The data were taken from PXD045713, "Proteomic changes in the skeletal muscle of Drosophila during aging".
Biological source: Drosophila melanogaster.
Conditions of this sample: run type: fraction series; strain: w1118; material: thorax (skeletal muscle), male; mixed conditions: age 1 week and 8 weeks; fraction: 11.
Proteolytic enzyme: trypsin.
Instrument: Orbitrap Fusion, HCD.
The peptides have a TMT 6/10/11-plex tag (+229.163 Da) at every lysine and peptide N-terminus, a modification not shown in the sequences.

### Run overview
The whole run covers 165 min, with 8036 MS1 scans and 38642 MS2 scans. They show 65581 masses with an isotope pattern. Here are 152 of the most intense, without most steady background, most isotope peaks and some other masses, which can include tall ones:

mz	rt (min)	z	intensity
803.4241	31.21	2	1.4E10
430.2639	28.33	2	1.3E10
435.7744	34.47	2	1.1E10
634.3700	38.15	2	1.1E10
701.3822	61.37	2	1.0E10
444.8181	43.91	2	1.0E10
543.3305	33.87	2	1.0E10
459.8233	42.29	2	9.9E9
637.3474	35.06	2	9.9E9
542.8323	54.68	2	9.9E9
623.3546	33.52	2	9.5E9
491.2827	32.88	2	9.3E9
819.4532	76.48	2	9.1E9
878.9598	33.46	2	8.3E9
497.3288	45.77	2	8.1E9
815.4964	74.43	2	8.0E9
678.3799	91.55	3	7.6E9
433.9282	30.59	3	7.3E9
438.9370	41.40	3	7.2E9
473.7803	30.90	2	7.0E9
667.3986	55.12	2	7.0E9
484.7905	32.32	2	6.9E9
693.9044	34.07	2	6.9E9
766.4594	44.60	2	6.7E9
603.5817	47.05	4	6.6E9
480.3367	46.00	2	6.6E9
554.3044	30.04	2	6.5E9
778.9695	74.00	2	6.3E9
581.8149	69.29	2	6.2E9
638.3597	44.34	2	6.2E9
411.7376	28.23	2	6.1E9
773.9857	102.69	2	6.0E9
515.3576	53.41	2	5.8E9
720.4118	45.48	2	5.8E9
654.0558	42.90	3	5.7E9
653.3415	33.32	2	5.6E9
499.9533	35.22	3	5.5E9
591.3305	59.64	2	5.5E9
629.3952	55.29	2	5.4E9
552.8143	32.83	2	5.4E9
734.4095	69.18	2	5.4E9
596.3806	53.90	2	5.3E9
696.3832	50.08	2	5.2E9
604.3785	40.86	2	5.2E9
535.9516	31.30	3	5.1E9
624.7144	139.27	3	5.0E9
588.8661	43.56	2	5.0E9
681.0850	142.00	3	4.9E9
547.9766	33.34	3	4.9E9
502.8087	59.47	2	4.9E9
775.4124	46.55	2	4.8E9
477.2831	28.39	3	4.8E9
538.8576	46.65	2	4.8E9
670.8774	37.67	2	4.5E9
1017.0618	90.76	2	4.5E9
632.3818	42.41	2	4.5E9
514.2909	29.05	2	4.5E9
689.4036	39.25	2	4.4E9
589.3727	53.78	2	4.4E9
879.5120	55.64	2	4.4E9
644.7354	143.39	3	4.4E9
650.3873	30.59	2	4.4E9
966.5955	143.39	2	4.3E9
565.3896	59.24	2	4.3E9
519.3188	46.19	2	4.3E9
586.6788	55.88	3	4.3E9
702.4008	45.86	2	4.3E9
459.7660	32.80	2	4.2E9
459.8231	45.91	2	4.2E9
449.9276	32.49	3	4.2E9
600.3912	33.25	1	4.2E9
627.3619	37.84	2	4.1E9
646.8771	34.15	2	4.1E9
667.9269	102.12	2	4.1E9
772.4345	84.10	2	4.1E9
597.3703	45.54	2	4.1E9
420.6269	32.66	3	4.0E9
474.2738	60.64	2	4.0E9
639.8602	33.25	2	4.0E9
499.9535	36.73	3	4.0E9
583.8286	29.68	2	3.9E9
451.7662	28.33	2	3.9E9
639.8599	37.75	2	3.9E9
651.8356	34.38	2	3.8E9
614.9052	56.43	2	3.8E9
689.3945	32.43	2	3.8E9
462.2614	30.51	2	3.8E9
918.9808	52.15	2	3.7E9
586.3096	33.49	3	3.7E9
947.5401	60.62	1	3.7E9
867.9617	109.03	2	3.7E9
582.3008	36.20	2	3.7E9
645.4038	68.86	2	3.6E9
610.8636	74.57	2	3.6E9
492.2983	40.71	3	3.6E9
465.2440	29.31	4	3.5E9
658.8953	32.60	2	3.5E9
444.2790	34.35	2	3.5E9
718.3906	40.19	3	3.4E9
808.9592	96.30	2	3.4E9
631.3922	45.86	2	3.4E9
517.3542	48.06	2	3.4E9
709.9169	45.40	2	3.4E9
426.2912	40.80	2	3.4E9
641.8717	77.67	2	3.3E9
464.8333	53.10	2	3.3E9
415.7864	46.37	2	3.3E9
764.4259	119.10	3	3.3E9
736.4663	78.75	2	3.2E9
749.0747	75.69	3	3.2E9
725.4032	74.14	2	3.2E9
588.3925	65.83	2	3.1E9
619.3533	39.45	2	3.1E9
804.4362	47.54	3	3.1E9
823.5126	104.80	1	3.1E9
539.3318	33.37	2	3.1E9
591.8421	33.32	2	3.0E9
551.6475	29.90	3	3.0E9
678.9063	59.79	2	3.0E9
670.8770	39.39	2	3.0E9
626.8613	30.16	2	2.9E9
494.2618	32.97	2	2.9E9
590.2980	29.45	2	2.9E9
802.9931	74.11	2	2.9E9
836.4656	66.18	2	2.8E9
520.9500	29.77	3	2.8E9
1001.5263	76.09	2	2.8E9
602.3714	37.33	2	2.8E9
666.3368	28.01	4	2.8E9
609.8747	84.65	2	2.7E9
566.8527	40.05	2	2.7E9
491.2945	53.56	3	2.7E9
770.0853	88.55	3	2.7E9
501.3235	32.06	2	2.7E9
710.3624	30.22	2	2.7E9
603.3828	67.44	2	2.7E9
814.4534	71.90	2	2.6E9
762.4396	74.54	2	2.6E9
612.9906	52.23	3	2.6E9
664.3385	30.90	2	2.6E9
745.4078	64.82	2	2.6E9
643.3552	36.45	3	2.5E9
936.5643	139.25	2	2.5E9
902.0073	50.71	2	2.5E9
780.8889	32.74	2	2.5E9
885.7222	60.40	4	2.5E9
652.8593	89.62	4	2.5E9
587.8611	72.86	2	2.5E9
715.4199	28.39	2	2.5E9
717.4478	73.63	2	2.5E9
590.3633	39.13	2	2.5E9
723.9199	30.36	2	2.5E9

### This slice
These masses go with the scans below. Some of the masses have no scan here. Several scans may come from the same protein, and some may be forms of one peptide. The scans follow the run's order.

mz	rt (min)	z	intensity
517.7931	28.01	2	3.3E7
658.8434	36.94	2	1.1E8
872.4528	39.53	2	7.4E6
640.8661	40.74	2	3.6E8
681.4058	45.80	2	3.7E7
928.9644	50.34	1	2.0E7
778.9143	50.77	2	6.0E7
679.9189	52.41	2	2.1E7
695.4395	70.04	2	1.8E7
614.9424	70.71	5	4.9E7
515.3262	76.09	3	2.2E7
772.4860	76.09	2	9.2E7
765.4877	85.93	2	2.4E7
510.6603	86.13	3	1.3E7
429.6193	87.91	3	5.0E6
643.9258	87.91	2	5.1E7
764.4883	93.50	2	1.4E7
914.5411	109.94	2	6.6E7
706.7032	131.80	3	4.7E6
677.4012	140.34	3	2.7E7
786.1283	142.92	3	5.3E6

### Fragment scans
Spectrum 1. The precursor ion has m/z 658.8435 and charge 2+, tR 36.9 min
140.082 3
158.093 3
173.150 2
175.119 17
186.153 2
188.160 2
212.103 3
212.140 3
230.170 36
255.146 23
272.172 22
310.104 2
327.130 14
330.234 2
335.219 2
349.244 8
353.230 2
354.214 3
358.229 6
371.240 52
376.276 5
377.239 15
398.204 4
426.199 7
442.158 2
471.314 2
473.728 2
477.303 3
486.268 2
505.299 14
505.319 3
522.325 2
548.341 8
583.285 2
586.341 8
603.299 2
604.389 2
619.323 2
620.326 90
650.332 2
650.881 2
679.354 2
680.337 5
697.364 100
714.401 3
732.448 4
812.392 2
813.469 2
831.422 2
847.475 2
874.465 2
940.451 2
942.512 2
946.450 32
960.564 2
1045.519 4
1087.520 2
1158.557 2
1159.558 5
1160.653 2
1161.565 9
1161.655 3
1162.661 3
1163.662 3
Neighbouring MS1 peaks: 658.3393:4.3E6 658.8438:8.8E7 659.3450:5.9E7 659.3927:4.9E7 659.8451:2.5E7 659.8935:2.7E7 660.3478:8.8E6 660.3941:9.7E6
Possible sequences:
  FQDPNDVPR, almost certain, 99%
Peak annotations: 158.093 [y1-NH3], 175.119 [y1], 212.103 [internal-PN], 230.170 [cleaved tag], 255.146 [y2-NH3], 272.172 [y2], 327.130 [internal-DPN], 349.244 [a1], 353.230 [y3-H2O], 354.214 [y3-NH3], 371.240 [y3], 377.239 [b1], 426.199 [internal-PNDV], 442.158 [internal-DPND], 477.303 [a2], 486.268 [y4], 505.299 [b2], 583.285 [y5-NH3], 603.299 [b3-NH3], 620.326 [b3], 650.332 [precursor-NH3^2], 679.354 [y6-H2O], 680.337 [y6-NH3], 697.364 [y6], 812.392 [y7], 831.422 [b5], 940.451 [y8], 946.450 [b6], 1045.519 [b7]

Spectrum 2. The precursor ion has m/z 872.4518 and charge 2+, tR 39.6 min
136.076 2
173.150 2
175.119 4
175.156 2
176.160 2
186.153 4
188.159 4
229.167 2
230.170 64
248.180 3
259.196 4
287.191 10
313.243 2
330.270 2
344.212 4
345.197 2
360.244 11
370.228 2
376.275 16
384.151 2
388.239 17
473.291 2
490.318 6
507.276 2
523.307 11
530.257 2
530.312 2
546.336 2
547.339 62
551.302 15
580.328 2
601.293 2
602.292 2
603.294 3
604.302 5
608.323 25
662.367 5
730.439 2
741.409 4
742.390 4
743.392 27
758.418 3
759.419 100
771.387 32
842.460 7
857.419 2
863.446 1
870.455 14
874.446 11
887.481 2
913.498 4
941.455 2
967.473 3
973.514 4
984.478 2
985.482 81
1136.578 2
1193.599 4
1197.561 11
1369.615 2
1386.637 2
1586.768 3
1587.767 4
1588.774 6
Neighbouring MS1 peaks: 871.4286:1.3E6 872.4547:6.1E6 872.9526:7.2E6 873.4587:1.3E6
Possible sequences:
  GTYGYVDPDGNK, almost certain, 99%
Peak annotations: 136.076 [imm. Y], 230.170 [cleaved tag], 259.196 [a1], 287.191 [b1], 360.244 [a2], 370.228 [b2-H2O], 376.275 [y1], 384.151 [internal-PDGN], 388.239 [b2], 473.291 [y2-NH3], 490.318 [y2], 523.307 [a3], 530.312 [y3-NH3], 547.339 [y3], 551.302 [b3], 580.328 [a4], 608.323 [b4], 662.367 [y4], 741.409 [y5-H2O], 742.390 [y5-NH3], 743.392 [a5], 759.419 [y5], 771.387 [b5], 842.460 [a6], 857.419 [y6-NH3], 863.446 [precursor-H2O^2], 870.455 [b6], 874.446 [y6], 967.473 [b7-H2O], 973.514 [y7], 985.482 [b7], 1136.578 [y8], 1193.599 [y9], 1197.561 [b9]

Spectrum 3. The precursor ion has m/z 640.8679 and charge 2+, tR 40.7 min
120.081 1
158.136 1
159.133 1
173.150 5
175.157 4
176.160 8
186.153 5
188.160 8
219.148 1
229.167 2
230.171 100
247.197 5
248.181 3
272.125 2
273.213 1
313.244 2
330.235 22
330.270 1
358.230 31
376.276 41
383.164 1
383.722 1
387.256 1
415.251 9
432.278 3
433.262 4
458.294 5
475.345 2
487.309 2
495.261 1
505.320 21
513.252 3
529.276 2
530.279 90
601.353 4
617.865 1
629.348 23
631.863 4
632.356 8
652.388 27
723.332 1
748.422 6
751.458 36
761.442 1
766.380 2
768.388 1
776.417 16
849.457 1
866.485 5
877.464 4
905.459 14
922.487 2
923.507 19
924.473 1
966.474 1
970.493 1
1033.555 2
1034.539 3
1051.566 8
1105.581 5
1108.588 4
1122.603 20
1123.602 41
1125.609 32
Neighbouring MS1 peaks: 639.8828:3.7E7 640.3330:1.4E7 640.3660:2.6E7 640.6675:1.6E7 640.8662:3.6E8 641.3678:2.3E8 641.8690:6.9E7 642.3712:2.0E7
Possible sequences:
  QGDVFEK, almost certain, 99%
Peak annotations: 120.081 [imm. F], 230.171 [cleaved tag], 272.125 [internal-GDV], 330.235 [a1], 358.230 [b1], 376.276 [y1], 387.256 [a2], 415.251 [b2], 487.309 [y2-H2O], 505.320 [y2], 513.252 [b3-NH3], 530.279 [b3], 601.353 [a4], 629.348 [b4], 631.863 [precursor-H2O^2], 632.356 [precursor-NH3^2], 652.388 [y3], 748.422 [a5], 751.458 [y4], 776.417 [b5], 849.457 [y5-NH3], 866.485 [y5], 877.464 [a6], 905.459 [b6], 923.507 [y6]

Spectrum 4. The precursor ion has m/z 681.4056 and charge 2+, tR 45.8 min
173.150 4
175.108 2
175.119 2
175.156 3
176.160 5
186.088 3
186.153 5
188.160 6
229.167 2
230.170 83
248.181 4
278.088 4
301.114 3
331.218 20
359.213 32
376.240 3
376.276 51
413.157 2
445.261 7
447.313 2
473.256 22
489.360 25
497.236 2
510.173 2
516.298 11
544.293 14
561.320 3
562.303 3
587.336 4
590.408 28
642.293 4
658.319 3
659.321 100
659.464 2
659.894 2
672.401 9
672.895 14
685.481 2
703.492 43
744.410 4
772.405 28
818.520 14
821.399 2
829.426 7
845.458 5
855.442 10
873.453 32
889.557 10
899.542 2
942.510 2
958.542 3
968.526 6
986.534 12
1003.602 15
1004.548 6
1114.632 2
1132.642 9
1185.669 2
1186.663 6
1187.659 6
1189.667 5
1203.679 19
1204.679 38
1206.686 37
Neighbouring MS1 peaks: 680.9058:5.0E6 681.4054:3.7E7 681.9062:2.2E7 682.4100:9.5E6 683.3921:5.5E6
Possible sequences:
  ENADLTLK, almost certain, 99%
Peak annotations: 186.088 [internal-NA], 230.170 [cleaved tag], 301.114 [internal-NAD], 331.218 [a1], 359.213 [b1], 376.276 [y1], 445.261 [a2], 473.256 [b2], 489.360 [y2], 516.298 [a3], 544.293 [b3], 590.408 [y3], 642.293 [b4-NH3], 659.321 [b4], 672.401 [precursor-H2O^2], 672.895 [precursor-NH3^2], 685.481 [y4-H2O], 703.492 [y4], 744.410 [a5], 772.405 [b5], 818.520 [y5], 845.458 [a6], 855.442 [b6-H2O], 873.453 [b6], 889.557 [y6], 958.542 [a7], 968.526 [b7-H2O], 986.534 [b7], 1003.602 [y7]

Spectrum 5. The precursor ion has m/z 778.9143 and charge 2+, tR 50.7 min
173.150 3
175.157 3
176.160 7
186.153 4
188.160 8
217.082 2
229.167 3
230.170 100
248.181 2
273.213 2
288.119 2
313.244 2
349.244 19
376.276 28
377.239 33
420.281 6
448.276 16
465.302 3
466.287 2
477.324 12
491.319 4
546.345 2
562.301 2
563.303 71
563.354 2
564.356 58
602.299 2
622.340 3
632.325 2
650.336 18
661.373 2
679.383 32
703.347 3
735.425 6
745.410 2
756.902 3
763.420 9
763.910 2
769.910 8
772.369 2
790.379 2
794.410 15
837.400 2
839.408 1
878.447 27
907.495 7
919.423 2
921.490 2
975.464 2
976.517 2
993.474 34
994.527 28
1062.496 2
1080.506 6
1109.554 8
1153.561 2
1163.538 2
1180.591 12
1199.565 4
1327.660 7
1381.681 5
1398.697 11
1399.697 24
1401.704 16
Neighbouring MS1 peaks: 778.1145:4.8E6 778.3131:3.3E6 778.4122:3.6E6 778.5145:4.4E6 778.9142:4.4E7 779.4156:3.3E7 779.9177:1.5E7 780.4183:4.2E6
Possible sequences:
  FADSLDDSTK, almost certain, 99%
Peak annotations: 230.170 [cleaved tag], 349.244 [a1], 376.276 [y1], 377.239 [b1], 420.281 [a2], 448.276 [b2], 477.324 [y2], 546.345 [y3-H2O], 563.303 [b3], 564.356 [y3], 622.340 [a4], 632.325 [b4-H2O], 650.336 [b4], 661.373 [y4-H2O], 679.383 [y4], 735.425 [a5], 745.410 [b5-H2O], 763.420 [b5], 769.910 [precursor-H2O^2], 794.410 [y5], 878.447 [b6], 907.495 [y6], 975.464 [b7-H2O], 976.517 [y7-H2O], 993.474 [b7], 994.527 [y7], 1062.496 [b8-H2O], 1080.506 [b8], 1109.554 [y8], 1163.538 [b9-H2O], 1180.591 [y9]

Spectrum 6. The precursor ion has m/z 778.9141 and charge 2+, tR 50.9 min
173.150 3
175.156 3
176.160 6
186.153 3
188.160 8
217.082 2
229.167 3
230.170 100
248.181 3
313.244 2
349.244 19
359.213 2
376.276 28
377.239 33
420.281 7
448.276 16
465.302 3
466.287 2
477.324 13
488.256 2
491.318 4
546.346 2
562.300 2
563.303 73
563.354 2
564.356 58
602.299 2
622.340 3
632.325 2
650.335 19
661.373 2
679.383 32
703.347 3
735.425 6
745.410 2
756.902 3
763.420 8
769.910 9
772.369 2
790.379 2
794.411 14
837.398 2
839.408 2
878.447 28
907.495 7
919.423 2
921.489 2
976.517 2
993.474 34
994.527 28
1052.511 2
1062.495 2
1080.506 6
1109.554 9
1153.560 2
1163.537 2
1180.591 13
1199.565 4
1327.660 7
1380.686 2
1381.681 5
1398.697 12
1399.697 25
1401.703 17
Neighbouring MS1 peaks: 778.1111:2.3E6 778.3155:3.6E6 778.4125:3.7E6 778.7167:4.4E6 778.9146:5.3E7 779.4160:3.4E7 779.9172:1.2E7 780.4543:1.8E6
Same precursor as scan 5 and at about the same time. The peaks in common include scan 5's y2, y3, y4, y5, y6, y7, y8 and y9.
Possible sequences:
  FADSLDDSTK, almost certain, 99%
Peak annotations: 230.170 [cleaved tag], 349.244 [a1], 376.276 [y1], 377.239 [b1], 420.281 [a2], 448.276 [b2], 477.324 [y2], 546.346 [y3-H2O], 563.303 [b3], 564.356 [y3], 622.340 [a4], 632.325 [b4-H2O], 650.335 [b4], 661.373 [y4-H2O], 679.383 [y4], 735.425 [a5], 745.410 [b5-H2O], 763.420 [b5], 769.910 [precursor-H2O^2], 794.411 [y5], 878.447 [b6], 907.495 [y6], 976.517 [y7-H2O], 993.474 [b7], 994.527 [y7], 1052.511 [a8], 1062.495 [b8-H2O], 1080.506 [b8], 1109.554 [y8], 1163.537 [b9-H2O], 1180.591 [y9]

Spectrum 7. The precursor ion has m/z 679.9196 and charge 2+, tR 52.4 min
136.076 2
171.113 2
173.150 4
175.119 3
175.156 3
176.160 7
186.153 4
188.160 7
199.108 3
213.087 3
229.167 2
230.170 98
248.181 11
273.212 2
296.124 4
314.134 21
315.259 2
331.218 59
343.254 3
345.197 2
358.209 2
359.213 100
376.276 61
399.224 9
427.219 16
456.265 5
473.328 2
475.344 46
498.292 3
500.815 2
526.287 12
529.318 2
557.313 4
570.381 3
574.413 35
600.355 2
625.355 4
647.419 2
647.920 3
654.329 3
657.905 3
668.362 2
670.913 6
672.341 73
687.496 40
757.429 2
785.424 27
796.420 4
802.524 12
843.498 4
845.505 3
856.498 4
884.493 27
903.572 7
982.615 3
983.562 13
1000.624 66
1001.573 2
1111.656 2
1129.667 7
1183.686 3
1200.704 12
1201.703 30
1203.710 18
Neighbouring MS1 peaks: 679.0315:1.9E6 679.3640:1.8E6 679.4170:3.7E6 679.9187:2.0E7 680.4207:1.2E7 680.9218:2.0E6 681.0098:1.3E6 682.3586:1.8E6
Possible sequences:
  EPTDIVVK, almost certain, 99%
Peak annotations: 171.113 [internal-PT-CO], 199.108 [internal-PT], 230.170 [cleaved tag], 296.124 [internal-PTD-H2O], 314.134 [internal-PTD], 331.218 [a1], 359.213 [b1], 376.276 [y1], 427.219 [internal-PTDI], 456.265 [b2], 475.344 [y2], 500.815 [y7^2], 526.287 [internal-PTDIV], 529.318 [a3], 557.313 [b3], 574.413 [y3], 625.355 [internal-PTDIVV], 654.329 [b4-H2O], 670.913 [precursor-H2O^2], 672.341 [b4], 687.496 [y4], 757.429 [a5], 785.424 [b5], 802.524 [y5], 856.498 [a6], 884.493 [b6], 903.572 [y6], 982.615 [y7-H2O], 983.562 [b7], 1000.624 [y7]

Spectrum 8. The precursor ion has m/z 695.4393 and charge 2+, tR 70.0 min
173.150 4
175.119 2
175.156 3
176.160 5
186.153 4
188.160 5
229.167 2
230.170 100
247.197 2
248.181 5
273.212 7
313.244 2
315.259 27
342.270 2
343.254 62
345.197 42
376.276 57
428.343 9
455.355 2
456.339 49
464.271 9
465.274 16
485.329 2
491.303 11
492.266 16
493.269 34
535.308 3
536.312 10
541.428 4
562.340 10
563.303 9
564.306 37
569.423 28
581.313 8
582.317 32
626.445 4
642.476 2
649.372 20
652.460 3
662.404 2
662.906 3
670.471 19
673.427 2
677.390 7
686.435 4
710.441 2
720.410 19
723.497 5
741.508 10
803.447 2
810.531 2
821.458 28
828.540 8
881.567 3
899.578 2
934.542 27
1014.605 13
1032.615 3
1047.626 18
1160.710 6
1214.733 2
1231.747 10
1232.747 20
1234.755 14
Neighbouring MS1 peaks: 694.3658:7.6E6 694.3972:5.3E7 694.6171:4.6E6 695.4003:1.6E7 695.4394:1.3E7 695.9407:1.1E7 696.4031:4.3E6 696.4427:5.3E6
Possible sequences:
  LILTASADK, almost certain, 99%
Peak annotations: 230.170 [cleaved tag], 315.259 [a1], 343.254 [b1], 376.276 [y1], 428.343 [a2], 456.339 [b2], 491.303 [y2], 541.428 [a3], 562.340 [y3], 569.423 [b3], 642.476 [a4], 649.372 [y4], 652.460 [b4-H2O], 670.471 [b4], 686.435 [precursor-H2O^2], 720.410 [y5], 723.497 [b5-H2O], 741.508 [b5], 803.447 [y6-H2O], 810.531 [b6-H2O], 821.458 [y6], 828.540 [b6], 881.567 [b7-H2O], 899.578 [b7], 934.542 [y7], 1014.605 [b8], 1047.626 [y8]

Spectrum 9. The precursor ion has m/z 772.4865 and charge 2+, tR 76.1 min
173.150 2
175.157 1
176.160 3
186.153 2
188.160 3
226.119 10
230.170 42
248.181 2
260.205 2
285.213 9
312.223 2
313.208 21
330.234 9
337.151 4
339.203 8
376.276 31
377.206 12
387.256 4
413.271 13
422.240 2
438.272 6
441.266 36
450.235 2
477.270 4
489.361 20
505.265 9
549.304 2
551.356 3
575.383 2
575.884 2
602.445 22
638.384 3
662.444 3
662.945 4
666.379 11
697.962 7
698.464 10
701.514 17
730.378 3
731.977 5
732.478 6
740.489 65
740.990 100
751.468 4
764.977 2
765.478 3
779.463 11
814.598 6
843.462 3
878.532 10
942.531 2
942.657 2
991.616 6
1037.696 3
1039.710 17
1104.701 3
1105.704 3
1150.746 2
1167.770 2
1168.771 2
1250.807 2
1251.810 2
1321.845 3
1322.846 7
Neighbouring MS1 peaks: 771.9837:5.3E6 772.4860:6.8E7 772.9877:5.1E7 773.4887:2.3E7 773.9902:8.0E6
Possible sequences:
  M(ox)QPQIVLLK, almost certain, 99%
Peak annotations: 230.170 [cleaved tag], 339.203 [internal-PQI], 376.276 [y1], 377.206 [b1], 438.272 [internal-PQIV], 441.266 [b2-CH4SO], 477.270 [a2], 489.361 [y2], 505.265 [b2], 551.356 [internal-PQIVL], 602.445 [y3], 666.379 [b4-CH4SO], 701.514 [y4], 730.378 [b4], 740.489 [precursor-CH4SO^2], 740.990 [precursor-CH4SO^2 13C], 779.463 [b5-CH4SO], 814.598 [y5], 843.462 [b5], 878.532 [b6-CH4SO], 942.531 [b6], 942.657 [y6], 991.616 [b7-CH4SO], 1039.710 [y7], 1104.701 [b8-CH4SO], 1105.704 [b8-CH4SO 13C], 1150.746 [y8-NH3], 1167.770 [y8], 1168.771 [y8 13C]

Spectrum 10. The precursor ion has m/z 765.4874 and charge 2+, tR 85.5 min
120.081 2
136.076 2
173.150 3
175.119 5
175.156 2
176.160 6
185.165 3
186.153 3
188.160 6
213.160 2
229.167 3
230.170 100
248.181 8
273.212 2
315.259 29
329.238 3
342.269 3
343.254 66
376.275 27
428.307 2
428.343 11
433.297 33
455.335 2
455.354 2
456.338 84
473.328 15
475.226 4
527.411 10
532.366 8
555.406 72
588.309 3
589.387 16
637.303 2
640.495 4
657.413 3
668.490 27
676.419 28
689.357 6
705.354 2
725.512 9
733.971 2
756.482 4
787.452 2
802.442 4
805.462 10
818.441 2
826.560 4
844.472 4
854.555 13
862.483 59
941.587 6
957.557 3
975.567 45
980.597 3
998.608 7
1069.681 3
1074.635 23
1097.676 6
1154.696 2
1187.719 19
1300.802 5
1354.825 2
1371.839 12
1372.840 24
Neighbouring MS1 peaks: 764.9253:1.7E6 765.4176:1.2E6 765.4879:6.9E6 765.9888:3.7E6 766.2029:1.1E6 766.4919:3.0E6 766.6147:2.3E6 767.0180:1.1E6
Possible sequences:
  LLVIGESGVGK, almost certain, 99%
Peak annotations: 185.165 [internal-LV-CO], 213.160 [internal-LV], 230.170 [cleaved tag], 315.259 [a1], 343.254 [b1], 376.275 [y1], 428.343 [a2], 433.297 [y2], 456.338 [b2], 527.411 [a3], 532.366 [y3], 555.406 [b3], 589.387 [y4], 640.495 [a4], 668.490 [b4], 676.419 [y5], 725.512 [b5], 756.482 [precursor-H2O^2], 787.452 [y6-H2O], 805.462 [y6], 826.560 [a6], 844.472 [y7-H2O], 854.555 [b6], 862.483 [y7], 941.587 [b7], 957.557 [y8-H2O], 975.567 [y8], 980.597 [b8-H2O], 998.608 [b8], 1069.681 [a9], 1074.635 [y9], 1097.676 [b9], 1154.696 [b10], 1187.719 [y10]

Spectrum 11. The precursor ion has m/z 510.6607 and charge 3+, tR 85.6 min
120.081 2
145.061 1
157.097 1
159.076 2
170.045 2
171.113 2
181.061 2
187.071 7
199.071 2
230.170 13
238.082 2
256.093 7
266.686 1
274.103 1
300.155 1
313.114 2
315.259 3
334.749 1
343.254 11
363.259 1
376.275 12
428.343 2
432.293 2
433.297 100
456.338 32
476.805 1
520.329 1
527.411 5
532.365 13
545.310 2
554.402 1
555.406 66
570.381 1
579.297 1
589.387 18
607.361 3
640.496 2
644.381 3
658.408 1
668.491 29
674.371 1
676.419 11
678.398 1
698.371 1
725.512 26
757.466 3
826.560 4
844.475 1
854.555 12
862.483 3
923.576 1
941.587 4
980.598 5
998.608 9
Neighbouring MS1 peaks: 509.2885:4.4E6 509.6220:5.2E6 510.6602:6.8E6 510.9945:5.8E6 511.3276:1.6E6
The same neutral mass as scan 10, in a different charge state and at about the same time. The peaks in common include scan 10's b7, b8, y1, y2, y3, y4, y5 and y7.
Possible sequences:
  LLVIGESGVGK, almost certain, 99%
Peak annotations: 145.061 [internal-SG], 157.097 [internal-GV], 159.076 [internal-GE-CO], 171.113 [internal-IG], 187.071 [internal-GE], 230.170 [cleaved tag], 256.093 [internal-GES-H2O], 266.686 [y3^2], 274.103 [internal-GES], 300.155 [internal-IGE], 315.259 [a1], 343.254 [b1], 376.275 [y1], 428.343 [a2], 433.297 [y2], 456.338 [b2], 527.411 [a3], 532.365 [y3], 555.406 [b3], 589.387 [y4], 640.496 [a4], 658.408 [y5-H2O], 668.491 [b4], 676.419 [y5], 725.512 [b5], 826.560 [a6], 844.475 [y7-H2O], 854.555 [b6], 862.483 [y7], 923.576 [b7-H2O], 941.587 [b7], 980.598 [b8-H2O], 998.608 [b8]

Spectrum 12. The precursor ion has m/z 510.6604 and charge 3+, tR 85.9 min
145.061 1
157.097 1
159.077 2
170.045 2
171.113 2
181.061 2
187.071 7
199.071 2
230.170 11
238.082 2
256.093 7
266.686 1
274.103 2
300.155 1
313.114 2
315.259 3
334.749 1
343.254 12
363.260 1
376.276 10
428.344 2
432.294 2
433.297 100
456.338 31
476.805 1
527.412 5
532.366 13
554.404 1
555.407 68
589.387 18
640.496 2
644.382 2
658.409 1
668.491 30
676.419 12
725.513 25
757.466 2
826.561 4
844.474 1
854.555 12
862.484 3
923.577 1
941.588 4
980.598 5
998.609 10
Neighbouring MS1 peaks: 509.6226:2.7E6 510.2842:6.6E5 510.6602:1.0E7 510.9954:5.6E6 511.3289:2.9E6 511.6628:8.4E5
Same neutral mass as scan 10, at another charge and at about the same time. Recurring here: scan 10's b7, b8, y1, y2, y3, y4, y5 and y7.
Possible sequences:
  LLVIGESGVGK, almost certain, 99%
Peak annotations: 145.061 [internal-SG], 157.097 [internal-GV], 159.077 [internal-GE-CO], 171.113 [internal-IG], 187.071 [internal-GE], 230.170 [cleaved tag], 256.093 [internal-GES-H2O], 266.686 [y3^2], 274.103 [internal-GES], 300.155 [internal-IGE], 315.259 [a1], 343.254 [b1], 376.276 [y1], 428.344 [a2], 433.297 [y2], 456.338 [b2], 527.412 [a3], 532.366 [y3], 555.407 [b3], 589.387 [y4], 640.496 [a4], 658.409 [y5-H2O], 668.491 [b4], 676.419 [y5], 725.513 [b5], 826.561 [a6], 844.474 [y7-H2O], 854.555 [b6], 862.484 [y7], 923.577 [b7-H2O], 941.588 [b7], 980.598 [b8-H2O], 998.609 [b8]

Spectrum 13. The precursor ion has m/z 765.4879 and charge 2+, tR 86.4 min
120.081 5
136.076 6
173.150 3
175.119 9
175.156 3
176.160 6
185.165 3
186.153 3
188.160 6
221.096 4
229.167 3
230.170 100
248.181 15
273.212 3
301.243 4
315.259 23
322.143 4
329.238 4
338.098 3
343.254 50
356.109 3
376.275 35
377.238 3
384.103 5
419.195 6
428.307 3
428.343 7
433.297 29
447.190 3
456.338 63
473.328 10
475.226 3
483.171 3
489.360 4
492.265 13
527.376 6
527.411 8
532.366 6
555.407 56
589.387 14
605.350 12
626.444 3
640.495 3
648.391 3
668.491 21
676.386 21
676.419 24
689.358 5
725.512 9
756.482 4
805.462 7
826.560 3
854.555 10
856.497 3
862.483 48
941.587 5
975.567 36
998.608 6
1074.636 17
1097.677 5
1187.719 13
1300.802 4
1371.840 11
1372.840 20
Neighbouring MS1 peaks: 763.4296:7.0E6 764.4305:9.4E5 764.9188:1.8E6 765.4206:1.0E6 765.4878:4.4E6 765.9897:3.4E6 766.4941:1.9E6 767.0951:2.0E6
Same neutral mass as scan 11, in a different charge state. Recurring here: that scan's b7, b8, y1, y2, y3, y4, y5 and y7.
Possible sequences:
  LLVIGESGVGK, almost certain, 99%
Peak annotations: 230.170 [cleaved tag], 315.259 [a1], 343.254 [b1], 376.275 [y1], 428.343 [a2], 433.297 [y2], 456.338 [b2], 527.411 [a3], 532.366 [y3], 555.407 [b3], 589.387 [y4], 640.495 [a4], 668.491 [b4], 676.419 [y5], 725.512 [b5], 756.482 [precursor-H2O^2], 805.462 [y6], 826.560 [a6], 854.555 [b6], 862.483 [y7], 941.587 [b7], 975.567 [y8], 998.608 [b8], 1074.636 [y9], 1097.677 [b9], 1187.719 [y10]

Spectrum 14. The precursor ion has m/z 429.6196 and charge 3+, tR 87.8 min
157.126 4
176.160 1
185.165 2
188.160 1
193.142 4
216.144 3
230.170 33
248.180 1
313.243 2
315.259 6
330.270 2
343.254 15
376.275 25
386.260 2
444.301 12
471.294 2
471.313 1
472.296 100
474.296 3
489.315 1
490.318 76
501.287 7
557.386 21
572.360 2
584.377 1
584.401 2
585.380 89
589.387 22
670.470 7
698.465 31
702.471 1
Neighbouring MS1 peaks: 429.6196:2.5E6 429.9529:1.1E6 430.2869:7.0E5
Possible sequences:
  LELLVNK, almost certain, 99%
Peak annotations: 230.170 [cleaved tag], 315.259 [a1], 343.254 [b1], 376.275 [y1], 444.301 [a2], 472.296 [b2], 490.318 [y2], 557.386 [a3], 572.360 [y3-NH3], 585.380 [b3], 589.387 [y3], 670.470 [a4], 698.465 [b4], 702.471 [y4]

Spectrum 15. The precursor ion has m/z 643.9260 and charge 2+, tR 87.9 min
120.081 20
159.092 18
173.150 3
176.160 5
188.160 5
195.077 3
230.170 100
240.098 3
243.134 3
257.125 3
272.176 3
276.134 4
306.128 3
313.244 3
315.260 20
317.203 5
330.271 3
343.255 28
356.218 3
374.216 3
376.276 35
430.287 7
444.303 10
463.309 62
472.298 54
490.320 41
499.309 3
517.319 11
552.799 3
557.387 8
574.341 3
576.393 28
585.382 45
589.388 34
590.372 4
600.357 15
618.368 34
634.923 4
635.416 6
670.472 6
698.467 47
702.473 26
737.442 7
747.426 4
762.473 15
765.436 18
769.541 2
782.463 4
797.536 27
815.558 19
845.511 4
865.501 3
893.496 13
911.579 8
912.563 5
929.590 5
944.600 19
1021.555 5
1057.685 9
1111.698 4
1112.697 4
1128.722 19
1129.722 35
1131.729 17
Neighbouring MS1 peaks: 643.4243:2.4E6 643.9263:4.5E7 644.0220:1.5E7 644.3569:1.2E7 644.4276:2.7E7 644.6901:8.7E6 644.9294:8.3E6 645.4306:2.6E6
The same neutral mass as scan 14, at another charge and at about the same time. Recurring here: that scan's b1, b2, b3, b4, y1, y2, y3 and y4.
Possible sequences:
  LELLVNK, almost certain, 99%
Peak annotations: 230.170 [cleaved tag], 243.134 [internal-EL], 315.260 [a1], 343.255 [b1], 356.218 [internal-ELL], 376.276 [y1], 444.303 [a2], 472.298 [b2], 490.320 [y2], 557.387 [a3], 585.382 [b3], 589.388 [y3], 634.923 [precursor-H2O^2], 635.416 [precursor-NH3^2], 670.472 [a4], 698.467 [b4], 702.473 [y4], 769.541 [a5], 797.536 [b5], 815.558 [y5], 911.579 [b6], 944.600 [y6]

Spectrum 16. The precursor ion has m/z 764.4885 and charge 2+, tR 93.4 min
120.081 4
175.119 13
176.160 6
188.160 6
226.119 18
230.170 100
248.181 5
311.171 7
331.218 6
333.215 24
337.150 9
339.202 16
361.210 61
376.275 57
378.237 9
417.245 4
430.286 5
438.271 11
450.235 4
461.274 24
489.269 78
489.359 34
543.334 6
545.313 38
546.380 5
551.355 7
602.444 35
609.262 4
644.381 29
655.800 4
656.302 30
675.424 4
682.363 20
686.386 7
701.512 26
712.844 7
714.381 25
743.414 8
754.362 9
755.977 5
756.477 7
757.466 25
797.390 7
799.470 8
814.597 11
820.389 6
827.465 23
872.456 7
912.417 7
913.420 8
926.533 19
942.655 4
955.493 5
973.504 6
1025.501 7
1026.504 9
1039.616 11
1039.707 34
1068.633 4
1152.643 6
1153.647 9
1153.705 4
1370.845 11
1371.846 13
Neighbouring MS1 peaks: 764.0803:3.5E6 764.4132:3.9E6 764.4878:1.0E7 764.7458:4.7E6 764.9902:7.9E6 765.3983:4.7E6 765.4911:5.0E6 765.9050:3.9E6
Relative to scan 9, the neutral mass is about 16.00 Da lighter. Shared peaks include that scan's y1, y2, y3, y4, y5, y6 and y7. Moved by the same mass: that scan's b1 to 361.210, b2 to 489.269, b4 to 714.381, b5 to 827.465, b6 to 926.533.
Possible sequences:
  MQPQIVLLK, almost certain, 99%
Peak annotations: 226.119 [internal-QP], 230.170 [cleaved tag], 333.215 [a1], 339.202 [internal-PQI], 361.210 [b1], 376.275 [y1], 438.271 [internal-PQIV], 461.274 [a2], 489.269 [b2], 489.359 [y2], 551.355 [internal-PQIVL], 602.444 [y3], 686.386 [a4], 701.512 [y4], 714.381 [b4], 755.977 [precursor-NH3^2], 756.477 [precursor-NH3^2 13C], 799.470 [a5], 814.597 [y5], 827.465 [b5], 926.533 [b6], 942.655 [y6], 1039.616 [b7], 1039.707 [y7]

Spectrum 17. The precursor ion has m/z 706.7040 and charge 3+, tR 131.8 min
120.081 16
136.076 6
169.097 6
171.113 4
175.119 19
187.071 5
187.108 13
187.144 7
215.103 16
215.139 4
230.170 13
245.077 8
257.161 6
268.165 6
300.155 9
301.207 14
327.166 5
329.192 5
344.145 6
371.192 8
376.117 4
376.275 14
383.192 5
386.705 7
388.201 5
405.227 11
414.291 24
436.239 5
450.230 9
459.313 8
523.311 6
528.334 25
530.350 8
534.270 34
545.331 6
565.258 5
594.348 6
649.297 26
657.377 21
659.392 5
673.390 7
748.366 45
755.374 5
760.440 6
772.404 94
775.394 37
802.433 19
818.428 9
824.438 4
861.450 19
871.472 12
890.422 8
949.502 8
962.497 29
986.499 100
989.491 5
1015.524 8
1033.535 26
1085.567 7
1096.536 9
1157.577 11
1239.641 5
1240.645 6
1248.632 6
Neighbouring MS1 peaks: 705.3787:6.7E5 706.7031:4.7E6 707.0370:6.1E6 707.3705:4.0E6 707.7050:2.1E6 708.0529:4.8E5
Possible sequences:
  ALNEDVDVATLVDEMVR, almost certain, 99%
Peak annotations: 171.113 [internal-VA], 175.119 [y1], 187.108 [internal-DV-CO], 187.144 [internal-TL-CO], 215.103 [internal-DV], 215.139 [internal-TL], 230.170 [cleaved tag], 245.077 [internal-ED], 257.161 [y2-NH3], 301.207 [b1], 344.145 [internal-EDV], 376.117 [internal-DEM], 388.201 [y3-NH3], 405.227 [y3], 414.291 [b2], 528.334 [b3], 534.270 [y4], 649.297 [y5], 657.377 [b4], 748.366 [y6], 755.374 [b5-NH3], 772.404 [b5], 861.450 [y7], 871.472 [b6], 962.497 [y8], 986.499 [b7], 1015.524 [y9-H2O], 1033.535 [y9], 1085.567 [b8], 1239.641 [b10-H2O], 1240.645 [b10-H2O 13C]

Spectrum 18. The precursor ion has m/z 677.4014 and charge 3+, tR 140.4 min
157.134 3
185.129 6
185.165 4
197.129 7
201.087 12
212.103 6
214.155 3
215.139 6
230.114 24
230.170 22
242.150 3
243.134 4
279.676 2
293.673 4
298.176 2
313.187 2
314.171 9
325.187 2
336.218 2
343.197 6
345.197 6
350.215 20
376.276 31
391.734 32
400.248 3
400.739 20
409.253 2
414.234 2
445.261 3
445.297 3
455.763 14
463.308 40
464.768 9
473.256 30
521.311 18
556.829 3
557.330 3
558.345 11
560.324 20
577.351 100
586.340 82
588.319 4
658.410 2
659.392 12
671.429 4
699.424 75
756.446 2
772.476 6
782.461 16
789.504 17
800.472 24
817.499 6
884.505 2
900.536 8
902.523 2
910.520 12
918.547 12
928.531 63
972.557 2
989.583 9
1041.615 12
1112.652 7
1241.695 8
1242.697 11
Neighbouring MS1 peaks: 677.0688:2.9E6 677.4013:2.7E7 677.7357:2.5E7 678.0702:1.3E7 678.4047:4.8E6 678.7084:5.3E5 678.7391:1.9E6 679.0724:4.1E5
Possible sequences:
  DQIITQLAELVNSK, almost certain, 99%
Peak annotations: 157.134 [internal-LA-CO], 185.129 [internal-LA], 197.129 [internal-IT-H2O], 201.087 [internal-AE], 212.103 [internal-TQ-H2O], 214.155 [internal-QI-CO], 215.139 [internal-IT], 230.114 [internal-TQ], 230.170 [cleaved tag], 242.150 [internal-QI], 243.134 [internal-EL], 313.187 [internal-QLA], 314.171 [internal-LAE], 325.187 [internal-ITQ-H2O], 343.197 [internal-ITQ], 345.197 [b1], 376.276 [y1], 414.234 [internal-TQLA], 445.261 [a2], 445.297 [y2-H2O], 463.308 [y2], 473.256 [b2], 558.345 [a3], 560.324 [y3-NH3], 577.351 [y3], 586.340 [b3], 658.410 [y4-H2O], 659.392 [y4-NH3], 671.429 [a4], 699.424 [b4], 772.476 [y5-NH3], 782.461 [b5-H2O], 789.504 [y5], 800.472 [b5], 900.536 [y6-H2O], 910.520 [b6-H2O], 918.547 [y6], 928.531 [b6], 972.557 [y7-NH3], 989.583 [y7], 1041.615 [b7], 1112.652 [b8], 1241.695 [b9], 1242.697 [b9 13C]

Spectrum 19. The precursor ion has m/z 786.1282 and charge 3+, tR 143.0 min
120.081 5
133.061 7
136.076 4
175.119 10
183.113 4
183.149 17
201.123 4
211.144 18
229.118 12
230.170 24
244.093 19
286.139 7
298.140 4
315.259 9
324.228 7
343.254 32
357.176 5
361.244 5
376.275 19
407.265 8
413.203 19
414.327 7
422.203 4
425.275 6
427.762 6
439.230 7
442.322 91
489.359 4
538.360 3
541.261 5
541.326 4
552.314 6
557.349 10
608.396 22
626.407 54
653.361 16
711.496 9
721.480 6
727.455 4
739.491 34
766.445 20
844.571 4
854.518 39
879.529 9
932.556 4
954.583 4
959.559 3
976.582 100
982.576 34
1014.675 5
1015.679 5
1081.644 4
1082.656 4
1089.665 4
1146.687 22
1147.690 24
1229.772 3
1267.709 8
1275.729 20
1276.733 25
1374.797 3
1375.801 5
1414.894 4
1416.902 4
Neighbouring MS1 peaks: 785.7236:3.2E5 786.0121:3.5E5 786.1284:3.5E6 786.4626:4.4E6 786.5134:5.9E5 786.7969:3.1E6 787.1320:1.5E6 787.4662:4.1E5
Possible sequences:
  LVPSIDQVEGLPLLTLYTR, almost certain, 99%
Peak annotations: 136.076 [imm. Y], 175.119 [y1], 183.113 [internal-SI-H2O], 183.149 [internal-LP-CO], 201.123 [internal-SI], 211.144 [internal-LP], 229.118 [internal-ID], 230.170 [cleaved tag], 244.093 [internal-DQ], 286.139 [internal-VEG], 315.259 [a1], 324.228 [internal-LPL], 343.254 [b1], 357.176 [internal-IDQ], 413.203 [internal-PSID], 414.327 [a2], 422.203 [y3-NH3], 425.275 [internal-PLLT], 439.230 [y3], 442.322 [b2], 538.360 [internal-PLLTL], 541.261 [internal-PSIDQ], 552.314 [y4], 608.396 [b4-H2O], 626.407 [b4], 653.361 [y5], 711.496 [a5], 721.480 [b5-H2O], 739.491 [b5], 766.445 [y6], 854.518 [b6], 879.529 [y7], 954.583 [a7], 959.559 [y8-NH3], 976.582 [y8], 982.576 [b7], 1081.644 [b8], 1082.656 [b8 13C], 1089.665 [y9], 1146.687 [y10], 1147.690 [y10 13C], 1267.709 [b10], 1275.729 [y11], 1276.733 [y11 13C], 1374.797 [y12], 1375.801 [y12 13C]
Probably co-isolated: IVDGIIELLK, 2+, precursor 786.01. Ions: 376.275 [y1], 489.359 [y2], 557.349 [b3], 727.455 [b5], 844.571 [y5], 1014.675 [y7]

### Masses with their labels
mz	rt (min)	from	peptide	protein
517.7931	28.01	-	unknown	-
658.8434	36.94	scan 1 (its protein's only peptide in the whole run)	FQDPNDVPR	RE54691p (Q9W1F5) (rests on one peptide)
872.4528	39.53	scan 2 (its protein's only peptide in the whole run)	GTYGYVDPDGNK	Uncharacterized protein, isoform C (Q9VEY0) (rests on one peptide)
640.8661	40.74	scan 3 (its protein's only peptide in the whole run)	QGDVFEK	Synd (rests on one peptide)
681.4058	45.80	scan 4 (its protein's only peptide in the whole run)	ENADLTLK	Echinoid (Q9BN17) (rests on one peptide)
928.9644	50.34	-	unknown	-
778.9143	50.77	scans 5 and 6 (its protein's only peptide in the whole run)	FADSLDDSTK	Manf (rests on one peptide)
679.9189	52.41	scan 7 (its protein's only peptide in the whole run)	EPTDIVVK	Cpr66D (rests on one peptide)
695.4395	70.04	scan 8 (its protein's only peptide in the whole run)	LILTASADK	CG6724 (rests on one peptide)
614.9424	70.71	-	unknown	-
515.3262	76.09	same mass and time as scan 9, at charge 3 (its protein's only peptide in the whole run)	M(ox)QPQIVLLK	CCT7 (rests on one peptide)
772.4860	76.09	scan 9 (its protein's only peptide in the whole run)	M(ox)QPQIVLLK	CCT7 (rests on one peptide)
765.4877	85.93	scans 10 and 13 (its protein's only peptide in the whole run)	LLVIGESGVGK	Rab18 (rests on one peptide)
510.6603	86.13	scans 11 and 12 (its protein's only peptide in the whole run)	LLVIGESGVGK	Rab18 (rests on one peptide)
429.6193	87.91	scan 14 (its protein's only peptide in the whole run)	LELLVNK	Vamp7 (rests on one peptide)
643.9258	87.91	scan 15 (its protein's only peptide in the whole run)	LELLVNK	Vamp7 (rests on one peptide)
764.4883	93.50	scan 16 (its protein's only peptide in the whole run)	MQPQIVLLK	CCT7 (rests on one peptide)
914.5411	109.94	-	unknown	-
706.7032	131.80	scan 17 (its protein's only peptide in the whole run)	ALNEDVDVATLVDEMVR	GCC88 (rests on one peptide)
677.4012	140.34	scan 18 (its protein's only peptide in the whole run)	DQIITQLAELVNSK	CG15014 (rests on one peptide)
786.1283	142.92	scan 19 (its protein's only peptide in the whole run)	LVPSIDQVEGLPLLTLYTR	AT20781p (Q8T427) (rests on one peptide)